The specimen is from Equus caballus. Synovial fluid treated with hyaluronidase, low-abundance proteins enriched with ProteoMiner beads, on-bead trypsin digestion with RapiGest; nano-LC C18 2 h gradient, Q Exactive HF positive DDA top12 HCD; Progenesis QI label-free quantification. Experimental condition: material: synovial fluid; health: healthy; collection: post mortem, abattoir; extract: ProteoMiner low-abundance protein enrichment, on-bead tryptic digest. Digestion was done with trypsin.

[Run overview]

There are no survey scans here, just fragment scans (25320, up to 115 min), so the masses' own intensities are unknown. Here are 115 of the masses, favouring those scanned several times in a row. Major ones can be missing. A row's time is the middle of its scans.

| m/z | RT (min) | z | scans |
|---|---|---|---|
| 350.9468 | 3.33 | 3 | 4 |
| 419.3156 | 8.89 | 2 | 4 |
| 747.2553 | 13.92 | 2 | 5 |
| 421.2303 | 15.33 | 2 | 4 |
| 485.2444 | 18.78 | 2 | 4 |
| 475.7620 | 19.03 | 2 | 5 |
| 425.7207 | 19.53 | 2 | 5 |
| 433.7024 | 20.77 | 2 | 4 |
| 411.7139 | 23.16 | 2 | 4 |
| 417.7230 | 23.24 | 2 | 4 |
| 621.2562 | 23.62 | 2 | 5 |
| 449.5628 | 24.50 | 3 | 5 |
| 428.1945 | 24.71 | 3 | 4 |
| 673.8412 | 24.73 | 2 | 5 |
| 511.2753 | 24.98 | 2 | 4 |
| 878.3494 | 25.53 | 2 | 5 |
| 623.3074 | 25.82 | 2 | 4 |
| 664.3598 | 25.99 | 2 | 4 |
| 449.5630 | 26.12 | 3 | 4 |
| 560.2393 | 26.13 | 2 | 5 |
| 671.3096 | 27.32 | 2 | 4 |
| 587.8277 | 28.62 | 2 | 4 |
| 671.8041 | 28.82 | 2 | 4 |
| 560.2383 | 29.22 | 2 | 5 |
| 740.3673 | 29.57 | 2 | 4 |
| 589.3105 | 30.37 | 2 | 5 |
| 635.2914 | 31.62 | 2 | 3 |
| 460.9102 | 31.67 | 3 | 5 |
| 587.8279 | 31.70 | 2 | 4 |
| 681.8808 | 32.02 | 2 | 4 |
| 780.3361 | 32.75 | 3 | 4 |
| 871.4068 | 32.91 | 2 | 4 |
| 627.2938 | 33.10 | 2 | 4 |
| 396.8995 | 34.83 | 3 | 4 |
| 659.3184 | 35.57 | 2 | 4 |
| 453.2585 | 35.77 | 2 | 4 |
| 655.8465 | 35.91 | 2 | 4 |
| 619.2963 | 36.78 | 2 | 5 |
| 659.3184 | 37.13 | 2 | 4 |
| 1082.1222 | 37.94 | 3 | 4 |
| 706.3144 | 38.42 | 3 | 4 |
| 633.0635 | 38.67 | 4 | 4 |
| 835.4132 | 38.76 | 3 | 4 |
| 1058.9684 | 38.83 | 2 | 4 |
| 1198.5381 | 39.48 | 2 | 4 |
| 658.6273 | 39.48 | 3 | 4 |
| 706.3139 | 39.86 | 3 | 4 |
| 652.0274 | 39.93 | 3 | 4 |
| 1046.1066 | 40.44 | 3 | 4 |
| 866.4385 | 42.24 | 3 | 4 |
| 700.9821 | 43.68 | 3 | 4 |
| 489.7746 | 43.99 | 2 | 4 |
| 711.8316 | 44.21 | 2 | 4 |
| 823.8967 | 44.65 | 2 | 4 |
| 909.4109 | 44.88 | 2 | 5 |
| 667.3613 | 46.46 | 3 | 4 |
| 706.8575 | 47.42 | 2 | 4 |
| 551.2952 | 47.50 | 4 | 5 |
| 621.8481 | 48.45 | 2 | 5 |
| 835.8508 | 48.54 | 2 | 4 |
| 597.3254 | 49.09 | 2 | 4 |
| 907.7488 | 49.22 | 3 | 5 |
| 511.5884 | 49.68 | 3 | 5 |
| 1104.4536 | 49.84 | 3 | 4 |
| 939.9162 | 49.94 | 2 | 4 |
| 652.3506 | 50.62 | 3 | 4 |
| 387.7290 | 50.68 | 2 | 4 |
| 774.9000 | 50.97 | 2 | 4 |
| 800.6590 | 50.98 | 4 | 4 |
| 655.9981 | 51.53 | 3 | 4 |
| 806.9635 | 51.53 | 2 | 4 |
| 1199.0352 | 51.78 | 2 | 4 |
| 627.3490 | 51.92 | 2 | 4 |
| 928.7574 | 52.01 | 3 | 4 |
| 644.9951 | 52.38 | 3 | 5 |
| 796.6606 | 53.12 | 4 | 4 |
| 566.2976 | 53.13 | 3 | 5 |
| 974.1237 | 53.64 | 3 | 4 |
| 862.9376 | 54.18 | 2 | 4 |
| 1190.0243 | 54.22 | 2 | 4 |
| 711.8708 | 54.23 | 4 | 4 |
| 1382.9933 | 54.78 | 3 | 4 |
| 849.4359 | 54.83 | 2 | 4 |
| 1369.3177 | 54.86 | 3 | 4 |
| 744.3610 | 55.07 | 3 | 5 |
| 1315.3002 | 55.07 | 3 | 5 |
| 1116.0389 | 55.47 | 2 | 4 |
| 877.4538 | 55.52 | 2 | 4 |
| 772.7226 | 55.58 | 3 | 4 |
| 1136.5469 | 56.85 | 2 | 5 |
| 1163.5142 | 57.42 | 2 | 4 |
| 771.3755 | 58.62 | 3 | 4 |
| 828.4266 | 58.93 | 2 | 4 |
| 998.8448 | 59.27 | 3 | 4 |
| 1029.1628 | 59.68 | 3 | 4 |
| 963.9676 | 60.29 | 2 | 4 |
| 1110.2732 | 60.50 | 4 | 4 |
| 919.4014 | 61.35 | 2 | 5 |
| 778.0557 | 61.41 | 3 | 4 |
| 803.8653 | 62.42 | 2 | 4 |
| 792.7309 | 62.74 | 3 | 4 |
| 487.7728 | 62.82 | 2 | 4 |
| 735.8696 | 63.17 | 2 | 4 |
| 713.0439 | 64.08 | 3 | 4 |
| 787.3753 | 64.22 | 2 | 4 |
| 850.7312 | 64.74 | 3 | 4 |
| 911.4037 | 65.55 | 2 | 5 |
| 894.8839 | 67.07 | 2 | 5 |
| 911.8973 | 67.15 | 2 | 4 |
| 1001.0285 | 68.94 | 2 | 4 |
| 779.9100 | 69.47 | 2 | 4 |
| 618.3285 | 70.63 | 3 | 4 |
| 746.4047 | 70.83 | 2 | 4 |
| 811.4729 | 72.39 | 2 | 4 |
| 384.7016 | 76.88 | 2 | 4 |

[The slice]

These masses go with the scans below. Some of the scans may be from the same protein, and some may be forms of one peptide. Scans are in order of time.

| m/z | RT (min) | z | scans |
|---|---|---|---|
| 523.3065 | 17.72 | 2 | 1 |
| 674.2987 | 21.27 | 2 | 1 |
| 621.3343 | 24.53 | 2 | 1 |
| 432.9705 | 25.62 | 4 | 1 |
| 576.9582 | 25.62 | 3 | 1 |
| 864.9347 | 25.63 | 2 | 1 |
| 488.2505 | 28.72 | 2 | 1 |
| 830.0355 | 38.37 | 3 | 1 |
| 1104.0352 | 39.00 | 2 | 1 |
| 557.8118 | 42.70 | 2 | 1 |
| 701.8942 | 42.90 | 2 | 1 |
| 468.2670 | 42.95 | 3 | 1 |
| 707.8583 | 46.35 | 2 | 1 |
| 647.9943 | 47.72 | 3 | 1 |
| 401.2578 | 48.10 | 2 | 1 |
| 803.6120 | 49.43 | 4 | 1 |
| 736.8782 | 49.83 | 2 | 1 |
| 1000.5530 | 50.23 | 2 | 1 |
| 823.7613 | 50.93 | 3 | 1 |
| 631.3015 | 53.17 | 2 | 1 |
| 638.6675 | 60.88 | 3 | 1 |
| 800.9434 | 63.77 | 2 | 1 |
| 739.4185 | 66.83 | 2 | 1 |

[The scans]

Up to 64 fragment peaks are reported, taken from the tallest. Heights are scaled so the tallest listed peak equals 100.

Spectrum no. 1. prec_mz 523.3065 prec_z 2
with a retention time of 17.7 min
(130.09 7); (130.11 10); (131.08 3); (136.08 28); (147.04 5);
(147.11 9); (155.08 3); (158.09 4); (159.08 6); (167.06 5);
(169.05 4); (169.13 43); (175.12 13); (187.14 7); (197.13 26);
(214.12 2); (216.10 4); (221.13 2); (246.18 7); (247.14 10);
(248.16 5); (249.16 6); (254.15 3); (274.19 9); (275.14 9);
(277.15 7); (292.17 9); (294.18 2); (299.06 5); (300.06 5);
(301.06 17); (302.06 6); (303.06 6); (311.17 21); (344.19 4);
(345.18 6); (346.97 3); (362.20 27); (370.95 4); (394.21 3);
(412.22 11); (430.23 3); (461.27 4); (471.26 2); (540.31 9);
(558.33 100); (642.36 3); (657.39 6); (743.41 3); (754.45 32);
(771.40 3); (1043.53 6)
Leading candidate: YKPVPVNTK [almost certain, 99%]
Source protein: HHIP like 2 (HHIPL2, F6TAH8)
Annotation: y1+ 147.11, y2+ 248.16, y3+ 362.20, y4+ 461.27, y5+ 558.33, y6+ 657.39, y7+ 754.45, b2+ 292.17, y1-NH3+ 130.09, y3-H2O+ 344.19, y3-NH3+ 345.18, y5-H2O+ 540.31, b2-NH3+ 275.14, b4-NH3+ 471.26, PV-CO internal 169.13, PV internal 197.13, VN internal 214.12, NT internal 216.10, PVP internal 294.18, PVN internal 311.17, PVNT internal 412.22, Y immonium 136.08

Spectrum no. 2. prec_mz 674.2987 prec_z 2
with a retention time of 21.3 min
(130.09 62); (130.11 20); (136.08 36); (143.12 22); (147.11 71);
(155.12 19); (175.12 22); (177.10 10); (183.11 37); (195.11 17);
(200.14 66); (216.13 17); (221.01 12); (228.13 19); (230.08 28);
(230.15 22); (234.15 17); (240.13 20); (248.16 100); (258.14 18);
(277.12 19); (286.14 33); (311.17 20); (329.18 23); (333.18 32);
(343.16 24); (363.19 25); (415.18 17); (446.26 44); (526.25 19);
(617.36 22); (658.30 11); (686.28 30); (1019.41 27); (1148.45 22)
Leading candidate: AKEGFEC[Carbamidomethyl]YDTK [almost certain, 99%]
Source protein: HHIP like 2 (HHIPL2, F6TAH8)
Annotation: y1+ 147.11, y2+ 248.16, y3+ 363.19, y4+ 526.25, y5+ 686.28, y8+ 1019.41, y9+ 1148.45, b2+ 200.14, b3+ 329.18, y1-NH3+ 130.09, y2-H2O+ 230.15, b2-NH3+ 183.11, b3-H2O+ 311.17, KE-H2O internal 240.13, KE internal 258.14, FE internal 277.12, Y immonium 136.08

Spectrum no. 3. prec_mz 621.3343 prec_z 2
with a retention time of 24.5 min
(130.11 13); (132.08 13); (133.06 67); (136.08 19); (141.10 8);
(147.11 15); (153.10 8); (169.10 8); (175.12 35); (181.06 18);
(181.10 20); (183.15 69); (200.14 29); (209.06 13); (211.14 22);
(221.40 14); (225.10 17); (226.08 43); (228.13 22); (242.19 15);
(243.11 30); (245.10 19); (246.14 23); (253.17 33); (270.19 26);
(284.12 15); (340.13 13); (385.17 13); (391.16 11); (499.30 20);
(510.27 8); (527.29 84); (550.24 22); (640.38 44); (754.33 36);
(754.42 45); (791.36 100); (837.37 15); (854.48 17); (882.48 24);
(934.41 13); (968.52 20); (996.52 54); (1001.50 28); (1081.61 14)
Leading candidate: LRQEINQNLN [almost certain, 99%]
Source protein: Mitochondrial import receptor subunit TOM34 (TOMM34, F7C8U3)
Annotation: y1+ 133.06, y2+ 246.14, b2+ 270.19, b4+ 527.29, b5+ 640.38, b6+ 754.42, b7+ 882.48, b8+ 996.52, y2-H2O+ 228.13, b2-NH3+ 253.17, b4-NH3+ 510.27, a4+ 499.30, a7+ 854.48, a8+ 968.52

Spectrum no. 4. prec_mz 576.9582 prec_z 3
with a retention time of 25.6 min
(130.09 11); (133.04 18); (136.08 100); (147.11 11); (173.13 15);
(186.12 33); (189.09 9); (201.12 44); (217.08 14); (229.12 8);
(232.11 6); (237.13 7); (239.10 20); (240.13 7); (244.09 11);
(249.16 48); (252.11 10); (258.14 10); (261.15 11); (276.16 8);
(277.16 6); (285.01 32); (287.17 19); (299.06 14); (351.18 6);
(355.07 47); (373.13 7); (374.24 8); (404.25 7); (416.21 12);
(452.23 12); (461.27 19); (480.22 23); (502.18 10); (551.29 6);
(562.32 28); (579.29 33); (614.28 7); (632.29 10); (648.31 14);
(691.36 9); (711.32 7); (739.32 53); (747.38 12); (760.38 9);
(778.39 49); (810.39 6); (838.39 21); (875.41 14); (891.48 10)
Leading candidate: DLNHVC[Carbamidomethyl]VISETGKEK [almost certain, 99%]
Source protein: Hypoxanthine phosphoribosyltransferase (HPRT1, F6SZG4)
Annotation: y1+ 147.11, y2+ 276.16, y3+ 404.25, y4+ 461.27, y5+ 562.32, y6+ 691.36, y7+ 778.39, y8+ 891.48, b2+ 229.12, b4+ 480.22, b5+ 579.29, b6+ 739.32, b7+ 838.39, y1-NH3+ 130.09, y2-H2O+ 258.14, y7-H2O+ 760.38, a2+ 201.12, a4+ 452.23, a5+ 551.29, a6+ 711.32, a7+ 810.39, TGK internal 287.17, NHV internal 351.18, ETGK internal 416.21, C(cam) immonium 133.04

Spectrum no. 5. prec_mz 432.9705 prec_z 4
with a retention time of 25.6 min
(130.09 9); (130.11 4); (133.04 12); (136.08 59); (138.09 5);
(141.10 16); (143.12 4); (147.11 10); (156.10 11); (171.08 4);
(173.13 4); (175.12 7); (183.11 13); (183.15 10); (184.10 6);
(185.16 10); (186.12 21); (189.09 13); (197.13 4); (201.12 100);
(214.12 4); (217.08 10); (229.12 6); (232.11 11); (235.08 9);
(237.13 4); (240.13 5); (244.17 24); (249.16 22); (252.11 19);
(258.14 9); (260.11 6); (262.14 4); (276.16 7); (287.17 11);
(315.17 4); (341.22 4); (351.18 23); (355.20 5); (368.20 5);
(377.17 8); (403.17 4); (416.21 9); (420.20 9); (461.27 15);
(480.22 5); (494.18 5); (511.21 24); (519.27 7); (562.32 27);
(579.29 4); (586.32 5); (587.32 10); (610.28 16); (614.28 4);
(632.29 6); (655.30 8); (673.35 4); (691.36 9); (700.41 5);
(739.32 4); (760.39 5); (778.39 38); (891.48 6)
The same neutral mass as scan 4, at another charge and at about the same time. Shared peaks include scan 4's b6+, y1+, y2+, y4+, y5+, y6+, y7+ and y8+.
Leading candidate: DLNHVC[Carbamidomethyl]VISETGKEK [almost certain, 99%]
Source protein: Hypoxanthine phosphoribosyltransferase (HPRT1, F6SZG4)
Annotation: y1+ 147.11, y2+ 276.16, y4+ 461.27, y5+ 562.32, y6+ 691.36, y7+ 778.39, y8+ 891.48, b2+ 229.12, b4+ 480.22, b5+ 579.29, b6+ 739.32, y1-NH3+ 130.09, y2-H2O+ 258.14, y6-H2O+ 673.35, y7-H2O+ 760.39, a2+ 201.12, a3+ 315.17, TGK internal 287.17, NHV internal 351.18, ETGK internal 416.21, NHVC[Carbamidomethyl] internal 511.21, C(cam) immonium 133.04

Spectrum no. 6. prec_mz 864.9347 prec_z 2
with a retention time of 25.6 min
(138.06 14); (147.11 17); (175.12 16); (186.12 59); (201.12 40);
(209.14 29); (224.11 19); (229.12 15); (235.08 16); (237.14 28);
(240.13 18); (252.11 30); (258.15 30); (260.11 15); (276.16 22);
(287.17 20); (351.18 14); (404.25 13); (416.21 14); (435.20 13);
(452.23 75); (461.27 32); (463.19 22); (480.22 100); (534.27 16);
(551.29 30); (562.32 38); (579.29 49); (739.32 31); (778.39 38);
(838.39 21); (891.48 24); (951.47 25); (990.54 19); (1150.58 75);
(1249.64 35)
Same neutral mass as scan 5, in a different charge state and at about the same time. Shared peaks include that scan's b5+, b6+, y1+, y2+, y4+, y5+, y7+ and y8+.
Leading candidate: DLNHVC[Carbamidomethyl]VISETGKEK [almost certain, 99%]
Source protein: Hypoxanthine phosphoribosyltransferase (HPRT1, F6SZG4)
Annotation: y1+ 147.11, y2+ 276.16, y3+ 404.25, y4+ 461.27, y5+ 562.32, y7+ 778.39, y8+ 891.48, y9+ 990.54, y10+ 1150.58, y11+ 1249.64, b2+ 229.12, b4+ 480.22, b5+ 579.29, b6+ 739.32, b7+ 838.39, b8+ 951.47, y2-H2O+ 258.15, b4-NH3+ 463.19, a2+ 201.12, a4+ 452.23, a5+ 551.29, GK internal 186.12, HV-CO internal 209.14, NH-CO internal 224.11, HV internal 237.14, NH internal 252.11, VC[Carbamidomethyl] internal 260.11, TGK internal 287.17, NHV internal 351.18, ETGK internal 416.21

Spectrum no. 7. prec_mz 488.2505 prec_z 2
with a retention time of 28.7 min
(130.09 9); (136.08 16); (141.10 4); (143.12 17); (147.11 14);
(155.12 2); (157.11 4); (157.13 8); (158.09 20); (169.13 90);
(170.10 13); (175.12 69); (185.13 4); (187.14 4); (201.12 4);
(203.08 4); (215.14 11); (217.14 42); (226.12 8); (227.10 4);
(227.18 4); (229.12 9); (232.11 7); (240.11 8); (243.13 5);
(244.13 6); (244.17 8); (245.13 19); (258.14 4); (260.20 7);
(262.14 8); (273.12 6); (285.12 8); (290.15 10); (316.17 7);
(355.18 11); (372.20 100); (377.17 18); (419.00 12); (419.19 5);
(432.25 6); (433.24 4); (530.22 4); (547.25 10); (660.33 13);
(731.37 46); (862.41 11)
Leading candidate: LMALQEDR [almost certain, 99%]
Source protein: HHIP like 2 (HHIPL2, F6TAH8)
Annotation: y1+ 175.12, y2+ 290.15, y3+ 419.19, y4+ 547.25, y5+ 660.33, y6+ 731.37, y7+ 862.41, b2+ 245.13, b3+ 316.17, y1-H2O+ 157.11, y1-NH3+ 158.09, y2-NH3+ 273.12, y4-NH3+ 530.22, a2+ 217.14

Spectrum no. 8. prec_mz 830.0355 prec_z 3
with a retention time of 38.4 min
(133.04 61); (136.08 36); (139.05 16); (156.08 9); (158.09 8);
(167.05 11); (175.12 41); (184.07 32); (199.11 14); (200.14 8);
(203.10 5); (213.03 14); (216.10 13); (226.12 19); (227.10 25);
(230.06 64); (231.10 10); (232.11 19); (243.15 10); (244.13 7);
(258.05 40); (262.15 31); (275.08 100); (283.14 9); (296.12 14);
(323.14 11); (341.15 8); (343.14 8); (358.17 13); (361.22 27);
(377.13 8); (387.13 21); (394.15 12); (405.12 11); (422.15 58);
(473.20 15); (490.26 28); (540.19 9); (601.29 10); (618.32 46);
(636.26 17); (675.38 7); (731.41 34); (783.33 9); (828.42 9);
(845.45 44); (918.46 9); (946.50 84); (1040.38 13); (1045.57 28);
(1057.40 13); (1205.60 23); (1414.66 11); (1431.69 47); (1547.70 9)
Leading candidate: C[Carbamidomethyl]NFYDNKDPEC[Carbamidomethyl]VTNLQEVSR [almost certain, 99%]
Source protein: Carboxypeptidase (CTSA, F6QJ78)
Annotation: y1+ 175.12, y2+ 262.15, y3+ 361.22, y4+ 490.26, y5+ 618.32, y6+ 731.41, y7+ 845.45, y8+ 946.50, y9+ 1045.57, y10+ 1205.60, y12+ 1431.69, b2+ 275.08, b3+ 422.15, b8+ 1057.40, y1-NH3+ 158.09, y5-NH3+ 601.29, y7-NH3+ 828.42, y12-NH3+ 1414.66, b2-NH3+ 258.05, b3-NH3+ 405.12, b8-NH3+ 1040.38, a1+ 133.04, a3+ 394.15, PE-CO internal 199.11, TN internal 216.10, PE internal 227.10, NK internal 243.15, KD internal 244.13, DNK internal 358.17, PEC[Carbamidomethyl] internal 387.13, DNKD internal 473.20, Y immonium 136.08

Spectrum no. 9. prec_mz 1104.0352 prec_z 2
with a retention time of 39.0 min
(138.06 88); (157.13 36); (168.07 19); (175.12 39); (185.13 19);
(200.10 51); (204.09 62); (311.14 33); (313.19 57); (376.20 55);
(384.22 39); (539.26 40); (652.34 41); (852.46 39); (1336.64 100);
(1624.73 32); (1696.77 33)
Leading candidate: ALQAQASSNPEEESILYSNR [almost certain, 99%]
Source protein: Mitochondrial import receptor subunit TOM34 (TOMM34, F7C8U3)
Annotation: y1+ 175.12, y3+ 376.20, y4+ 539.26, y5+ 652.34, y7+ 852.46, y11+ 1336.64, y14+ 1624.73, b2+ 185.13, b3+ 313.19, b4+ 384.22, a2+ 157.13, QA internal 200.10

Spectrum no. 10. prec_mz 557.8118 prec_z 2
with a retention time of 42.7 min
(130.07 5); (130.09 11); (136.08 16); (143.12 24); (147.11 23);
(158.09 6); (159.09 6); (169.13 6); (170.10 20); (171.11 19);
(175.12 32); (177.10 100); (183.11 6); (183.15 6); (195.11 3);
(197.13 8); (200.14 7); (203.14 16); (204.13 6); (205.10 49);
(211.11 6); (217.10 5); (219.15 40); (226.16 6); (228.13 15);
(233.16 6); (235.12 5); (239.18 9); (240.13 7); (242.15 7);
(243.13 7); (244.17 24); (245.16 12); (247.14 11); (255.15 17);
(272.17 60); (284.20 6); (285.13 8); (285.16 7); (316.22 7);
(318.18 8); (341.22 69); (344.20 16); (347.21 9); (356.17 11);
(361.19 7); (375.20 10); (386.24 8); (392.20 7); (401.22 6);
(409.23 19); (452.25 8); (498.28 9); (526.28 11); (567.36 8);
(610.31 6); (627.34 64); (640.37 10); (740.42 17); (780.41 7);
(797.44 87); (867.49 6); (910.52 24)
Leading candidate: GFLGLAFHPR [almost certain, 99%]
Source protein: HHIP like 2 (HHIPL2, F6TAH8)
Annotation: y1+ 175.12, y2+ 272.17, y3+ 409.23, y5+ 627.34, y6+ 740.42, y7+ 797.44, y8+ 910.52, b2+ 205.10, b3+ 318.18, b4+ 375.20, y1-NH3+ 158.09, y2-NH3+ 255.15, y3-NH3+ 392.20, y5-NH3+ 610.31, y7-NH3+ 780.41, a2+ 177.10, a4+ 347.21, LG-CO internal 143.12, LG internal 171.11, HP internal 235.12, GLA internal 242.15, LGL internal 284.20, FH internal 285.13, AFH internal 356.17

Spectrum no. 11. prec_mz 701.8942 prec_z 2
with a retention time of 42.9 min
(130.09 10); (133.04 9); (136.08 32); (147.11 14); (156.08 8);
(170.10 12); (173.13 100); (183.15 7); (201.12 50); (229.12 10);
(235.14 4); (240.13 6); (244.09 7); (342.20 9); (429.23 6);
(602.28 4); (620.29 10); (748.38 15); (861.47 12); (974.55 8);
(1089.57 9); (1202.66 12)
Leading candidate: TVLDLLKEQSEK [almost certain, 99%]
Source protein: HHIP like 2 (HHIPL2, F6TAH8)
Annotation: y1+ 147.11, y5+ 620.29, y6+ 748.38, y7+ 861.47, y8+ 974.55, y9+ 1089.57, y10+ 1202.66, b2+ 201.12, b4+ 429.23, y1-NH3+ 130.09, y5-H2O+ 602.28, a2+ 173.13, LD internal 229.12, LDL internal 342.20

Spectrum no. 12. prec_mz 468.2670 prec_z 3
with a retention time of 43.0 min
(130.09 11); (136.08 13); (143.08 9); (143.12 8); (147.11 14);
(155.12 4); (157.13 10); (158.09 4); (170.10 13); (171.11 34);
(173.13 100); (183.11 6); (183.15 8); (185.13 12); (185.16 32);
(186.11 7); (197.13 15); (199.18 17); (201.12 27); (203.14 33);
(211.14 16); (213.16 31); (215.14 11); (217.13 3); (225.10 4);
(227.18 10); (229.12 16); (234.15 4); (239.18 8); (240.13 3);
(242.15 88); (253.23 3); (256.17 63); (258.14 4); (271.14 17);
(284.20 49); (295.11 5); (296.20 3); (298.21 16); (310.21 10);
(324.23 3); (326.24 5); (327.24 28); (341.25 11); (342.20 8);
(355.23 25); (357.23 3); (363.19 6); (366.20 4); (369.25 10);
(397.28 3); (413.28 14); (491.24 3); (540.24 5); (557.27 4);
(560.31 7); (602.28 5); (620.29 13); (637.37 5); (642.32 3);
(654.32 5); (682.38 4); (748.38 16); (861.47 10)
The same neutral mass as scan 11, at another charge and at about the same time. Shared peaks include scan 11's b2+, y1+, y5+, y6+ and y7+.
Leading candidate: TVLDLLKEQSEK [almost certain, 99%]
Source protein: HHIP like 2 (HHIPL2, F6TAH8)
Annotation: y1+ 147.11, y3+ 363.19, y4+ 491.24, y5+ 620.29, y6+ 748.38, y7+ 861.47, b2+ 201.12, y1-NH3+ 130.09, y2-H2O+ 258.14, y5-H2O+ 602.28, b2-H2O+ 183.11, b3-H2O+ 296.20, a2+ 173.13, LDL internal 342.20

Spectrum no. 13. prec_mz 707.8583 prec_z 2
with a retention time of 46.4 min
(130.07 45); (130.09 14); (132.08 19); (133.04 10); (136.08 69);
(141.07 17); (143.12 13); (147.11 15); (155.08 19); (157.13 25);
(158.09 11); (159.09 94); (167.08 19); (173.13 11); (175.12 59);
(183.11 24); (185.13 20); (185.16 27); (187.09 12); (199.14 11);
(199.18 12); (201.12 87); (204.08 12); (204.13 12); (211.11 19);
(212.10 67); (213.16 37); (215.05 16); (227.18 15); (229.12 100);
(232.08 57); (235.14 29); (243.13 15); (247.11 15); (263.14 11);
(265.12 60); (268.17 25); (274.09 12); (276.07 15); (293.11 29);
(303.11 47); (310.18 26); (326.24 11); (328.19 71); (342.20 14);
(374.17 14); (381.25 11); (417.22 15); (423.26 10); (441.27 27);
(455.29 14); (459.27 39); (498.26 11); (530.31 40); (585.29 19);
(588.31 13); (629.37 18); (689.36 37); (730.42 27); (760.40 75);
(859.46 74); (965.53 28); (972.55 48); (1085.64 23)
Leading candidate: AC[Carbamidomethyl]AFPGLISTYSK [highly likely, 90%]
Source protein: HHIP like 2 (HHIPL2, F6TAH8)
Annotation: y1+ 147.11, y4+ 498.26, y5+ 585.29, y9+ 965.53, b2+ 232.08, b3+ 303.11, y1-NH3+ 130.09, a2+ 204.08, C(cam) immonium 133.04, Y immonium 136.08
Probably mixed in: EVVLLVATEGQVR (2+, m/z 706.91): y1+ 175.12, b2+ 229.12, b3+ 328.19, b4+ 441.27, y4+ 459.27, y5+ 588.31, y6+ 689.36, y7+ 760.40, y8+ 859.46, y9+ 972.55, y10+ 1085.64

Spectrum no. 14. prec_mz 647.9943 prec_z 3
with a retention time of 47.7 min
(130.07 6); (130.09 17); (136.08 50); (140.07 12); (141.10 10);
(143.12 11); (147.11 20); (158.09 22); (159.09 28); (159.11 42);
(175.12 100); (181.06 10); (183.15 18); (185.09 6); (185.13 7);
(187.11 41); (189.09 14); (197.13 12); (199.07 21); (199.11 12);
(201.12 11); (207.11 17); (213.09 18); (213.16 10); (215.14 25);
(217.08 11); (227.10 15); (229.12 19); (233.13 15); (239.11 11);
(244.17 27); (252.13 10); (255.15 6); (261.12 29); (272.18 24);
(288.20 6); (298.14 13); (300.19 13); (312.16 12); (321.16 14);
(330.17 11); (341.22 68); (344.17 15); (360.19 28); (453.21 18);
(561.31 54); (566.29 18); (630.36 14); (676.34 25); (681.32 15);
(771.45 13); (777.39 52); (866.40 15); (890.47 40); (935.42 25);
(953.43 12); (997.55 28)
Leading candidate: SVEHIDGQSVLTDSLWR [almost certain, 99%]
Source protein: Sorting nexin-4 (SNX4, F6Y397)
Annotation: y1+ 175.12, y4+ 561.31, y5+ 676.34, y6+ 777.39, y7+ 890.47, b2+ 187.11, b4+ 453.21, b5+ 566.29, b6+ 681.32, b8+ 866.40, b9+ 953.43, y1-NH3+ 158.09, y2-NH3+ 344.17, b3-H2O+ 298.14, b9-H2O+ 935.42, a2+ 159.11, TD-CO internal 189.09, LT-H2O internal 197.13, TD-H2O internal 199.07, SL internal 201.12, VL internal 213.16, LT internal 215.14, TD internal 217.08, VE internal 229.12, SVL internal 300.19, LTD-H2O internal 312.16, LTD internal 330.17, W immonium 159.09

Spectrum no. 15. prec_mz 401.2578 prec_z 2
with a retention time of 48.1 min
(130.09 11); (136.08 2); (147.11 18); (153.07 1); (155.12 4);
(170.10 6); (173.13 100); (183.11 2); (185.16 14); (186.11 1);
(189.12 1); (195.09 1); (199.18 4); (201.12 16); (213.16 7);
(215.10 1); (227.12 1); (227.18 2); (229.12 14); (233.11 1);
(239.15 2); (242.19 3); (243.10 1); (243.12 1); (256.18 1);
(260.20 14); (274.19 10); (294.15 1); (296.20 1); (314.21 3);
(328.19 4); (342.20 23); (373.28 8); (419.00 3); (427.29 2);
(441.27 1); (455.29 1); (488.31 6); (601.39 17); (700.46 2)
Compared with scan 11, the neutral mass is about 601.27 Da lighter. Shared peaks include that scan's b2+ and y1+. Shifted by that mass: that scan's y7+ to 260.20 (y2+ here), y8+ to 373.28 (y3+ here), y9+ to 488.31 (y4+ here), y10+ to 601.39 (y5+ here).
Leading candidate: TVLDLLK [almost certain, 99%]
Source protein: HHIP like 2 (HHIPL2, F6TAH8)
Annotation: y1+ 147.11, y2+ 260.20, y3+ 373.28, y4+ 488.31, y5+ 601.39, y6+ 700.46, b2+ 201.12, b3+ 314.21, y1-NH3+ 130.09, y2-H2O+ 242.19, b2-H2O+ 183.11, b3-H2O+ 296.20, a2+ 173.13, VL-CO internal 185.16, LL-CO internal 199.18, VL internal 213.16, LL internal 227.18, LD internal 229.12, VLD internal 328.19, LDL internal 342.20, VLDL internal 441.27, LDLL internal 455.29

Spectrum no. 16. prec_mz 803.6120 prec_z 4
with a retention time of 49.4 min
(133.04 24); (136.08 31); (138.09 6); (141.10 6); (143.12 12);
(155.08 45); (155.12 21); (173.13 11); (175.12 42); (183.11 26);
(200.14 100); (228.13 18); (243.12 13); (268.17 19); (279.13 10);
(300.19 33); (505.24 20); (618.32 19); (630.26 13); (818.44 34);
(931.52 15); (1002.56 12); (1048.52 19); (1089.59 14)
Leading candidate: NLPGLC[Carbamidomethyl]SDYC[Carbamidomethyl]SAFHSNC[Carbamidomethyl]HSAISLLTNDR picked at isotope +2 [highly likely, 85%]; alternatively none of these [less likely, 15%]
Source protein: HHIP like 2 (HHIPL2, F6TAH8)
Annotation: y1+ 175.12, y4+ 505.24, y5+ 618.32, y7+ 818.44, y8+ 931.52, y9+ 1002.56, y10+ 1089.59, b2+ 228.13, a2+ 200.14, PG internal 155.08, LPG internal 268.17, PGLC[Carbamidomethyl]SD internal 630.26, C(cam) immonium 133.04, Y immonium 136.08

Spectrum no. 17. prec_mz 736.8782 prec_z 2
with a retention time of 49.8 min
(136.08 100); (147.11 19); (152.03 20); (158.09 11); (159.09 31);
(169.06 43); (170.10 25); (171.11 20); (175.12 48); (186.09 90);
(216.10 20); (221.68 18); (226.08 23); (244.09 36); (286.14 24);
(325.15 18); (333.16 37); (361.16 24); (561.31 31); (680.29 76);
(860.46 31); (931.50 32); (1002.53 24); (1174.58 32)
Leading candidate: GQLGDAAALDTVWR [almost certain, 99%]
Source protein: Tyrosine-protein phosphatase non-receptor type 23 (PTPN23, F6Z3J4)
Annotation: y1+ 175.12, y4+ 561.31, y7+ 860.46, y8+ 931.50, y9+ 1002.53, y11+ 1174.58, b2+ 186.09, b2-NH3+ 169.06, a2+ 158.09, LG internal 171.11, GDA internal 244.09, LGD internal 286.14, W immonium 159.09

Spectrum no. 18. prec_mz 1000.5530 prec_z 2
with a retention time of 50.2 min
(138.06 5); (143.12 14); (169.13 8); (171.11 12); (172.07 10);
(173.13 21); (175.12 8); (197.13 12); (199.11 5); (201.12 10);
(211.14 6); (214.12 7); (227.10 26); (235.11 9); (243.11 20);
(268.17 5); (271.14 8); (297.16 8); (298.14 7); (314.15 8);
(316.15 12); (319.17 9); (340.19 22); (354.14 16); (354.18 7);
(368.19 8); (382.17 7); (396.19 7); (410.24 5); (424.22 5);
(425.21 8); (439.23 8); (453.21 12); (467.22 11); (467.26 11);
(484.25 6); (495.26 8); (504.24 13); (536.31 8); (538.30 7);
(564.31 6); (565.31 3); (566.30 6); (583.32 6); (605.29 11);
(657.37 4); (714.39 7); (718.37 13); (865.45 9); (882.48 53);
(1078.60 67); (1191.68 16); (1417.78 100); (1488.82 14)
Leading candidate: GIVNGAAPELPVPAGGPALGSR [highly likely, 90%]
Source protein: Vacuolar proton pump subunit B (ATP6V1B2, F6Y4J0)
Annotation: y1+ 175.12, y3+ 319.17, y7+ 657.37, y8+ 714.39, y10+ 882.48, y12+ 1078.60, y13+ 1191.68, y15+ 1417.78, y16+ 1488.82, b2+ 171.11, b7+ 583.32, y10-NH3+ 865.45, b5-NH3+ 424.22, b6-NH3+ 495.26, b7-H2O+ 565.31, b7-NH3+ 566.30, a2+ 143.12, PV-CO internal 169.13, NG internal 172.07, PV internal 197.13, PE-CO internal 199.11, LP internal 211.14, VN internal 214.12, PE internal 227.10, NGA internal 243.11, VPA internal 268.17, VNG internal 271.14, GAAP internal 297.16, APE internal 298.14, NGAA internal 314.15, PEL internal 340.19, PELPV internal 536.31
Probably mixed in: TVDFTQDSNYLLTGGQDK (2+, m/z 1001.48): b2+ 201.12, b3+ 316.15, y5+ 504.24, y6+ 605.29, y7+ 718.37

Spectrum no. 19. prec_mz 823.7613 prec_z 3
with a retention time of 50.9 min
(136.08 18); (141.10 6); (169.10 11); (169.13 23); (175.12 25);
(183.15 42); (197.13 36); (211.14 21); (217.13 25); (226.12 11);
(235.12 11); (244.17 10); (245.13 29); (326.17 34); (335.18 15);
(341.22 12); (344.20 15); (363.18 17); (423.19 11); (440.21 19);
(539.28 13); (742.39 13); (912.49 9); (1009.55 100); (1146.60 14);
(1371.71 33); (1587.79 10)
Leading candidate: VPLDNPFVSEPGAHPAVYAYGIR [highly likely, 90%]
Source protein: HHIP like 2 (HHIPL2, F6TAH8)
Annotation: y1+ 175.12, y6+ 742.39, y8+ 912.49, y9+ 1009.55, y10+ 1146.60, y13+ 1371.71, y15+ 1587.79, b2+ 197.13, b5+ 539.28, a2+ 169.13, PA-CO internal 141.10, PA internal 169.10, PL-CO internal 183.15, PL internal 211.14, PF-CO internal 217.13, PGA internal 226.12, HP internal 235.12, PF internal 245.13, PLD internal 326.17, PFV internal 344.20, PGAH internal 363.18, PLDN internal 440.21, Y immonium 136.08

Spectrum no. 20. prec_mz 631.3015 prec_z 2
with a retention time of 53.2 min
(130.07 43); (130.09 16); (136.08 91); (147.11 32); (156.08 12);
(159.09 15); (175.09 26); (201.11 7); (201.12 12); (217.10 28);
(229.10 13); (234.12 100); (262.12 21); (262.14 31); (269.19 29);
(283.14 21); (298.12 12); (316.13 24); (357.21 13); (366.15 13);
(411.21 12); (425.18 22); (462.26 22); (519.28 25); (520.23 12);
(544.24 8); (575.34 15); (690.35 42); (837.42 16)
Leading candidate: NFYFPMSIDK [almost certain, 99%]
Source protein: Coagulation factor XIII B chain (F13B, A0A9L0S2P1)
Annotation: y1+ 147.11, y2+ 262.14, y4+ 462.26, y6+ 690.35, y7+ 837.42, b2+ 262.12, b3+ 425.18, y1-NH3+ 130.09, y3-H2O+ 357.21, a2+ 234.12, PM-CO internal 201.11, SI internal 201.12, PM internal 229.10, PMS-H2O internal 298.12, PMS internal 316.13, PMSID internal 544.24, Y immonium 136.08

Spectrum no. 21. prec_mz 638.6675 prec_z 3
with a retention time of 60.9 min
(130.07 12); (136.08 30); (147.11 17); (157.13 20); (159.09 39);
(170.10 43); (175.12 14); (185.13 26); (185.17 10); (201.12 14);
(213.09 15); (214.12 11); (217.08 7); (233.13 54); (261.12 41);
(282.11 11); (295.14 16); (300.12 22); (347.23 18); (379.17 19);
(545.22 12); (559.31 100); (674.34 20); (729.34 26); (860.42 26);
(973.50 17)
Leading candidate: IAVGSDADLVIWDPDSIK [highly likely, 90%]
Source protein: Dihydropyrimidinase-related protein 2 (DPYSL2, A0A9L0SPS8)
Annotation: y1+ 147.11, y3+ 347.23, y5+ 559.31, y6+ 674.34, y7+ 860.42, y8+ 973.50, b2+ 185.13, b8+ 729.34, a2+ 157.13, SI internal 201.12, DP internal 213.09, PDS-H2O internal 282.11, PDS internal 300.12, W immonium 159.09

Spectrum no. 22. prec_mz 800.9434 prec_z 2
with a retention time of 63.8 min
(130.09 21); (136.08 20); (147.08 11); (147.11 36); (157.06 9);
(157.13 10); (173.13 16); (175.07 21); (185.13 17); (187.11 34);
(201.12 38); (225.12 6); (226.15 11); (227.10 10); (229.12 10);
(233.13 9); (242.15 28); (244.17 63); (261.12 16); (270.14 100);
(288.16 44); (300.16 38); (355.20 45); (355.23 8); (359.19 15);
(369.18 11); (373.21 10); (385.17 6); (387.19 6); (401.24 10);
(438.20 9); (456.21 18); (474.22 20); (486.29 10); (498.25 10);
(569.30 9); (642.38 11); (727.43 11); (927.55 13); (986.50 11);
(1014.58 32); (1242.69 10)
Leading candidate: SSLADISSLLQIEPK [almost certain, 99%]
Source protein: Mitochondrial import receptor subunit TOM34 (TOMM34, F7C8U3)
Annotation: y1+ 147.11, y2+ 244.17, y3+ 373.21, y4+ 486.29, y6+ 727.43, y8+ 927.55, y9+ 1014.58, y11+ 1242.69, b2+ 175.07, b3+ 288.16, b4+ 359.19, b5+ 474.22, y1-NH3+ 130.09, y2-H2O+ 226.15, y3-H2O+ 355.20, b2-H2O+ 157.06, b3-H2O+ 270.14, b5-H2O+ 456.21, b6-H2O+ 569.30, a2+ 147.08, LA-CO internal 157.13, SL-CO internal 173.13, LA internal 185.13, SL internal 201.12, EP internal 227.10, DI internal 229.12, LQ internal 242.15, LAD internal 300.16, LLQ internal 355.23, SLAD internal 387.19, ISSL internal 401.24

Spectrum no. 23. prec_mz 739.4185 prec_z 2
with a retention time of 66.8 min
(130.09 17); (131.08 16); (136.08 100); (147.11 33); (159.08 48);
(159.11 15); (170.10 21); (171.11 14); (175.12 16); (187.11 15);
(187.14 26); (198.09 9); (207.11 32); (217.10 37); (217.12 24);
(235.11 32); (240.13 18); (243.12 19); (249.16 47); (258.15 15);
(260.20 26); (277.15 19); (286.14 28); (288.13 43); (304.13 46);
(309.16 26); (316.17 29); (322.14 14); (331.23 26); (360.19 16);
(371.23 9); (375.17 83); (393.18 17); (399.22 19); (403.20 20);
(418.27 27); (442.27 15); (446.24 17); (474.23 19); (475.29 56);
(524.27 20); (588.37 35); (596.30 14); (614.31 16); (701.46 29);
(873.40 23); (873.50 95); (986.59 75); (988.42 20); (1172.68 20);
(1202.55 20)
Leading candidate: ASFSVLGDILGSAIK [almost certain, 99%]
Source protein: Alpha-2-macroglobulin (A2M, F6QAD8)
Annotation: y1+ 147.11, y2+ 260.20, y3+ 331.23, y4+ 418.27, y5+ 475.29, y6+ 588.37, y7+ 701.46, y9+ 873.50, y10+ 986.59, y12+ 1172.68, b2+ 159.08, b4+ 393.18, y1-NH3+ 130.09, b3-H2O+ 288.13, b4-H2O+ 375.17, b5-H2O+ 474.23, a2+ 131.08, SV-CO internal 159.11, LG internal 171.11, SV internal 187.11, SF-CO internal 207.11, SF-H2O internal 217.10, SF internal 235.11, LGS-H2O internal 240.13, LGS internal 258.15, LGD internal 286.14, SFS-H2O internal 304.13, SFS internal 322.14, ILGS internal 371.23, LGDI internal 399.22

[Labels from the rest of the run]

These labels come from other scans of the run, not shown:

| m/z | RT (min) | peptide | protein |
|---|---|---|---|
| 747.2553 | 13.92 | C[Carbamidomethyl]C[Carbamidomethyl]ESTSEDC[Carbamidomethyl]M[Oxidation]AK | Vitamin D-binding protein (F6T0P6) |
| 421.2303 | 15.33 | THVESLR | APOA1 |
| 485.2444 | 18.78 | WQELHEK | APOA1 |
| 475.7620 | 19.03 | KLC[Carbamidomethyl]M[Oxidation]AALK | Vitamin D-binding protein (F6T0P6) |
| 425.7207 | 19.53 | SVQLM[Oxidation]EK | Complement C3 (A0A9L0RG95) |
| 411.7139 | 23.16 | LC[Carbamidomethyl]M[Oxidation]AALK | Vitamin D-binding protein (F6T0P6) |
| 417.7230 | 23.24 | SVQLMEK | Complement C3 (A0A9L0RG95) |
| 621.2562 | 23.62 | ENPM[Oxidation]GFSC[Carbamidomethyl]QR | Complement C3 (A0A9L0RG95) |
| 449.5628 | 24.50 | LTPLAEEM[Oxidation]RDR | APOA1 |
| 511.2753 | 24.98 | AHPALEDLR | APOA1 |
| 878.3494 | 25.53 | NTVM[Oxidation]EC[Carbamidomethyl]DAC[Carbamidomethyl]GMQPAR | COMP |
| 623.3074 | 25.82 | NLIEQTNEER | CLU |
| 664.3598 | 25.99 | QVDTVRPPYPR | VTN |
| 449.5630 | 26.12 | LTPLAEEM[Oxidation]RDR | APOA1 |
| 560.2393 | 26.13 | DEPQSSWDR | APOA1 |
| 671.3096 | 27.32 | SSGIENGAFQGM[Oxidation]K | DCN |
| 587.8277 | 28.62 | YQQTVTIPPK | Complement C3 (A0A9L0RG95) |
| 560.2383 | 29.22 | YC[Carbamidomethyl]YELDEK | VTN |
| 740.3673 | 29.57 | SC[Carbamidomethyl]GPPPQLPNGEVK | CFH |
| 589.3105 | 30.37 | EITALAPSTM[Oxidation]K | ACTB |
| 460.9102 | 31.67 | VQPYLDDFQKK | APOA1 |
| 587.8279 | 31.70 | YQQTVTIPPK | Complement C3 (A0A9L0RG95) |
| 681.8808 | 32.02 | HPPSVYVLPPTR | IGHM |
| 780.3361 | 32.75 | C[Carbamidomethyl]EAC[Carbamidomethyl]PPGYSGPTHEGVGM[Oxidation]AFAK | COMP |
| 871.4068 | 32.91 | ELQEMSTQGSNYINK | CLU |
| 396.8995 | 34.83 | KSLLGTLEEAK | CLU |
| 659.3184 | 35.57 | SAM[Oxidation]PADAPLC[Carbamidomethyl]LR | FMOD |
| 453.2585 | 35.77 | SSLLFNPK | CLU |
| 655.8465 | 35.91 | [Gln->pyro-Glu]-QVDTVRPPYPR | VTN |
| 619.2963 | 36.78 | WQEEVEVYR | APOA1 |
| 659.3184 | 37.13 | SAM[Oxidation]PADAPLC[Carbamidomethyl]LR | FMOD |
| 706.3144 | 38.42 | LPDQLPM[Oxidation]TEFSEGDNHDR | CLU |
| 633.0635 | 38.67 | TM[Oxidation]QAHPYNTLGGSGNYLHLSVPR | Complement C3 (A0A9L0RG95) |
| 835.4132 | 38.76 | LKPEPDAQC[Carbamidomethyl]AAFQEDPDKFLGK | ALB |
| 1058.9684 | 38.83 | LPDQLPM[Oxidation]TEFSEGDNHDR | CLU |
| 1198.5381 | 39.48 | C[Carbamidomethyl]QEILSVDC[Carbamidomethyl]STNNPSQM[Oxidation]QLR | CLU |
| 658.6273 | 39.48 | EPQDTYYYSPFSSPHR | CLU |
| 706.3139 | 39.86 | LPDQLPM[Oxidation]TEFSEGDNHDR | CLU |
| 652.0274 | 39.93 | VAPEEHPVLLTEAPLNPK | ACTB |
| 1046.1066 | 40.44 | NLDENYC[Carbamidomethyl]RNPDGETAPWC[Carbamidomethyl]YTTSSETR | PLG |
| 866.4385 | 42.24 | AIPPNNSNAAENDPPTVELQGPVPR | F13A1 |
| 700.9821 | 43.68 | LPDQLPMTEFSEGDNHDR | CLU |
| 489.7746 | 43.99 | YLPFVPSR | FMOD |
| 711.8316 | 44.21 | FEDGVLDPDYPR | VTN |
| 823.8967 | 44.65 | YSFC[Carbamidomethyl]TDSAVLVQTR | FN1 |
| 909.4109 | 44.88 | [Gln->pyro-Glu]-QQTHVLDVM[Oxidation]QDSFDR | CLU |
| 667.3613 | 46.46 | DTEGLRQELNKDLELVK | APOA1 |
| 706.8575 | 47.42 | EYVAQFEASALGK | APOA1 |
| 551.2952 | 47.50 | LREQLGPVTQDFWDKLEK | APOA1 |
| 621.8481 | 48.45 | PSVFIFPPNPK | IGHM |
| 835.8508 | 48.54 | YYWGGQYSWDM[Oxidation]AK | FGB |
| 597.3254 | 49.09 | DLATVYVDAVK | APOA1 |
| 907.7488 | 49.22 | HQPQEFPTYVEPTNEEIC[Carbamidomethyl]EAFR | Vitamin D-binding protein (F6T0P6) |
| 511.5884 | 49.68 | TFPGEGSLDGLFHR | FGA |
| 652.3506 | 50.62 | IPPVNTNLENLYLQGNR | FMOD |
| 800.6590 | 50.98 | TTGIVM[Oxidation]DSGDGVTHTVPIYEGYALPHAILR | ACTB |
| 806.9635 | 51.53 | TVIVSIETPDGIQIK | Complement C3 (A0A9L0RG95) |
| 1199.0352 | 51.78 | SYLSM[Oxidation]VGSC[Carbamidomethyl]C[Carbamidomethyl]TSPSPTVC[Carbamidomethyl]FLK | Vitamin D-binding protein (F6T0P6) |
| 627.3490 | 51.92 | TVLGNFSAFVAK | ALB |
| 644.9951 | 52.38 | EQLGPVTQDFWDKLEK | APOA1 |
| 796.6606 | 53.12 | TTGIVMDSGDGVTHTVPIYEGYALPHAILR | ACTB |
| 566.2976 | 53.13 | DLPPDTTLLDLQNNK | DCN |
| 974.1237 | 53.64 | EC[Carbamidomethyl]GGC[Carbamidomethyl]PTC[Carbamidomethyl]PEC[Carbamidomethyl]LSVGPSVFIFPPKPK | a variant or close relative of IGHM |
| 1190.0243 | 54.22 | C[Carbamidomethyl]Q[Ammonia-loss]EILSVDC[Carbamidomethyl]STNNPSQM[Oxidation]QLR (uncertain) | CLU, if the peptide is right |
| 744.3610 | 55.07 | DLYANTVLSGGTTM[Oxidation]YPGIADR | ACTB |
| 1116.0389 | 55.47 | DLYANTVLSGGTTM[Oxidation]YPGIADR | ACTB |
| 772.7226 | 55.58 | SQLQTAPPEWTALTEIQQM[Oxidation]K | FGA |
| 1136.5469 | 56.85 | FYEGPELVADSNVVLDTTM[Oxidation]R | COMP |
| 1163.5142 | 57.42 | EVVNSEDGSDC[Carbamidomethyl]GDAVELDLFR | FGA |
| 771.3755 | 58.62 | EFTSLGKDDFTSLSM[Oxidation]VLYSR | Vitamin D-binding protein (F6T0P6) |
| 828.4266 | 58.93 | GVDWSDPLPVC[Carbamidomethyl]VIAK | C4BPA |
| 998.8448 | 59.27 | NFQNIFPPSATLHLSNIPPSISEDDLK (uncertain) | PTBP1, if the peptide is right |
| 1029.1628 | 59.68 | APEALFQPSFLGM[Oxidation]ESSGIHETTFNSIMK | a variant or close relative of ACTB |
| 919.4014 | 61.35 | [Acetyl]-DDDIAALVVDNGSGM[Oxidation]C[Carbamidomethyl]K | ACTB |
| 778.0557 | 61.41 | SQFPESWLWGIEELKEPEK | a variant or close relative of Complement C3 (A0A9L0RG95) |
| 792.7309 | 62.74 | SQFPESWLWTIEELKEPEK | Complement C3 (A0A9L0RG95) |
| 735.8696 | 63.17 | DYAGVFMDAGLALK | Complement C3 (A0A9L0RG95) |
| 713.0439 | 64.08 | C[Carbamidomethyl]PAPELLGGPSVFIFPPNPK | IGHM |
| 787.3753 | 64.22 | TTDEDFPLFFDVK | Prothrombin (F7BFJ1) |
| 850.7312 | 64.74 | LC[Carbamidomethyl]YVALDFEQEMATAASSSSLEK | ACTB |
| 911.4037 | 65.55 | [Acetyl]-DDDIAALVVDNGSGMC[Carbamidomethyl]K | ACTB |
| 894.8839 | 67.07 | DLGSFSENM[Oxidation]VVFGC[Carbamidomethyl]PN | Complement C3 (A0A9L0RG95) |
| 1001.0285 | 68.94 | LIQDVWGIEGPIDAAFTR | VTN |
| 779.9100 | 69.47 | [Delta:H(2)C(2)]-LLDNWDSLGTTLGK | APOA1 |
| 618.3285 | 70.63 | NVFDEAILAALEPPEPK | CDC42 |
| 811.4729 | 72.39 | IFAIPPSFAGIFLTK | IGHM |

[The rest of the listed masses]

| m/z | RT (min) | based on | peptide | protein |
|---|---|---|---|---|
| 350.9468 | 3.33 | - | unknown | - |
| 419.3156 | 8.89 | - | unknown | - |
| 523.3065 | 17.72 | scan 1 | YKPVPVNTK | HHIPL2 |
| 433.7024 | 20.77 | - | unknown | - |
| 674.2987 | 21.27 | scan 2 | AKEGFEC[Carbamidomethyl]YDTK | HHIPL2 |
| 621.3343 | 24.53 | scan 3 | LRQEINQNLN | TOMM34 |
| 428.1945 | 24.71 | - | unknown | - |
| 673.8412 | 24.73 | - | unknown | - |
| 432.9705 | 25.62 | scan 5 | DLNHVC[Carbamidomethyl]VISETGKEK | HPRT1 |
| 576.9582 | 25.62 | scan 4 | DLNHVC[Carbamidomethyl]VISETGKEK | HPRT1 |
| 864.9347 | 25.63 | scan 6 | DLNHVC[Carbamidomethyl]VISETGKEK | HPRT1 |
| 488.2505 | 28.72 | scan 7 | LMALQEDR | HHIPL2 |
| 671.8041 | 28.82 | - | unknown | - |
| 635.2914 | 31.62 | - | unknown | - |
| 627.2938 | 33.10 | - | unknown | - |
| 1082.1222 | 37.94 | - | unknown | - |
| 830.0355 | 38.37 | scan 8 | C[Carbamidomethyl]NFYDNKDPEC[Carbamidomethyl]VTNLQEVSR | CTSA |
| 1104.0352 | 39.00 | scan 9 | ALQAQASSNPEEESILYSNR | TOMM34 |
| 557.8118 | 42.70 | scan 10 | GFLGLAFHPR | HHIPL2 |
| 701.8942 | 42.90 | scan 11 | TVLDLLKEQSEK | HHIPL2 |
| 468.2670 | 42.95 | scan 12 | TVLDLLKEQSEK | HHIPL2 |
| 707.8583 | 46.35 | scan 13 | AC[Carbamidomethyl]AFPGLISTYSK | HHIPL2 |
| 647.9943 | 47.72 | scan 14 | SVEHIDGQSVLTDSLWR | SNX4 |
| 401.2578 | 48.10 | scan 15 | TVLDLLK | HHIPL2 |
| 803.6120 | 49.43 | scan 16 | NLPGLC[Carbamidomethyl]SDYC[Carbamidomethyl]SAFHSNC[Carbamidomethyl]HSAISLLTNDR picked at isotope +2 | HHIPL2 |
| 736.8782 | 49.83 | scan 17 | GQLGDAAALDTVWR | PTPN23 |
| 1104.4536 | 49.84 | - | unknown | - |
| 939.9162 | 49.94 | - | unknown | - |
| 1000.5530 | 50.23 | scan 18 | GIVNGAAPELPVPAGGPALGSR | ATP6V1B2 |
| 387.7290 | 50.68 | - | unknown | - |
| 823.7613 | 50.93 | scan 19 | VPLDNPFVSEPGAHPAVYAYGIR | HHIPL2 |
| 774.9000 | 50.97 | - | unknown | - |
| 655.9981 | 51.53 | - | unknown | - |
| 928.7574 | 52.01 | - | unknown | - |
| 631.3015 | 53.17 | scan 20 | NFYFPMSIDK | F13B |
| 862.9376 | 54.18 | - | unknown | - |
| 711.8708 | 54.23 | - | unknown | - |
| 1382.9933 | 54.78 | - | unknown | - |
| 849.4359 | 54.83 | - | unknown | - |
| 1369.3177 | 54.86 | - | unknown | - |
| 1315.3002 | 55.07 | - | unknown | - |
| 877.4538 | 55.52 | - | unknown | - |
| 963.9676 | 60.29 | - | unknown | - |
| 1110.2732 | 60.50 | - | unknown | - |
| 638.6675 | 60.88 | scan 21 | IAVGSDADLVIWDPDSIK | DPYSL2 |
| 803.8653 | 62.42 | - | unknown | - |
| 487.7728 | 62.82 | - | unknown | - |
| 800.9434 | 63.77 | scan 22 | SSLADISSLLQIEPK | TOMM34 |
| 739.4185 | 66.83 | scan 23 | ASFSVLGDILGSAIK | A2M |
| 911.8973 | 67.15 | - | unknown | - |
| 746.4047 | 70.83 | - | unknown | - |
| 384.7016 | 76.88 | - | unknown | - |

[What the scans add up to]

- Scans 1, 2, 7, 10, 11, 12, 13, 15, 16 and 19: 9 peptides of HHIP like 2 (HHIPL2, F6TAH8). These scans cover residues 131-158, 276-285, 400-422, 469-479, 531-538, 555-567, 614-622 and 634-645 of its 757 residues.
- Scans 3, 9 and 22: 3 peptides of Mitochondrial import receptor subunit TOM34 (TOMM34, F7C8U3). These scans cover residues 112-131, 353-367 and 374-383 of its 383 residues.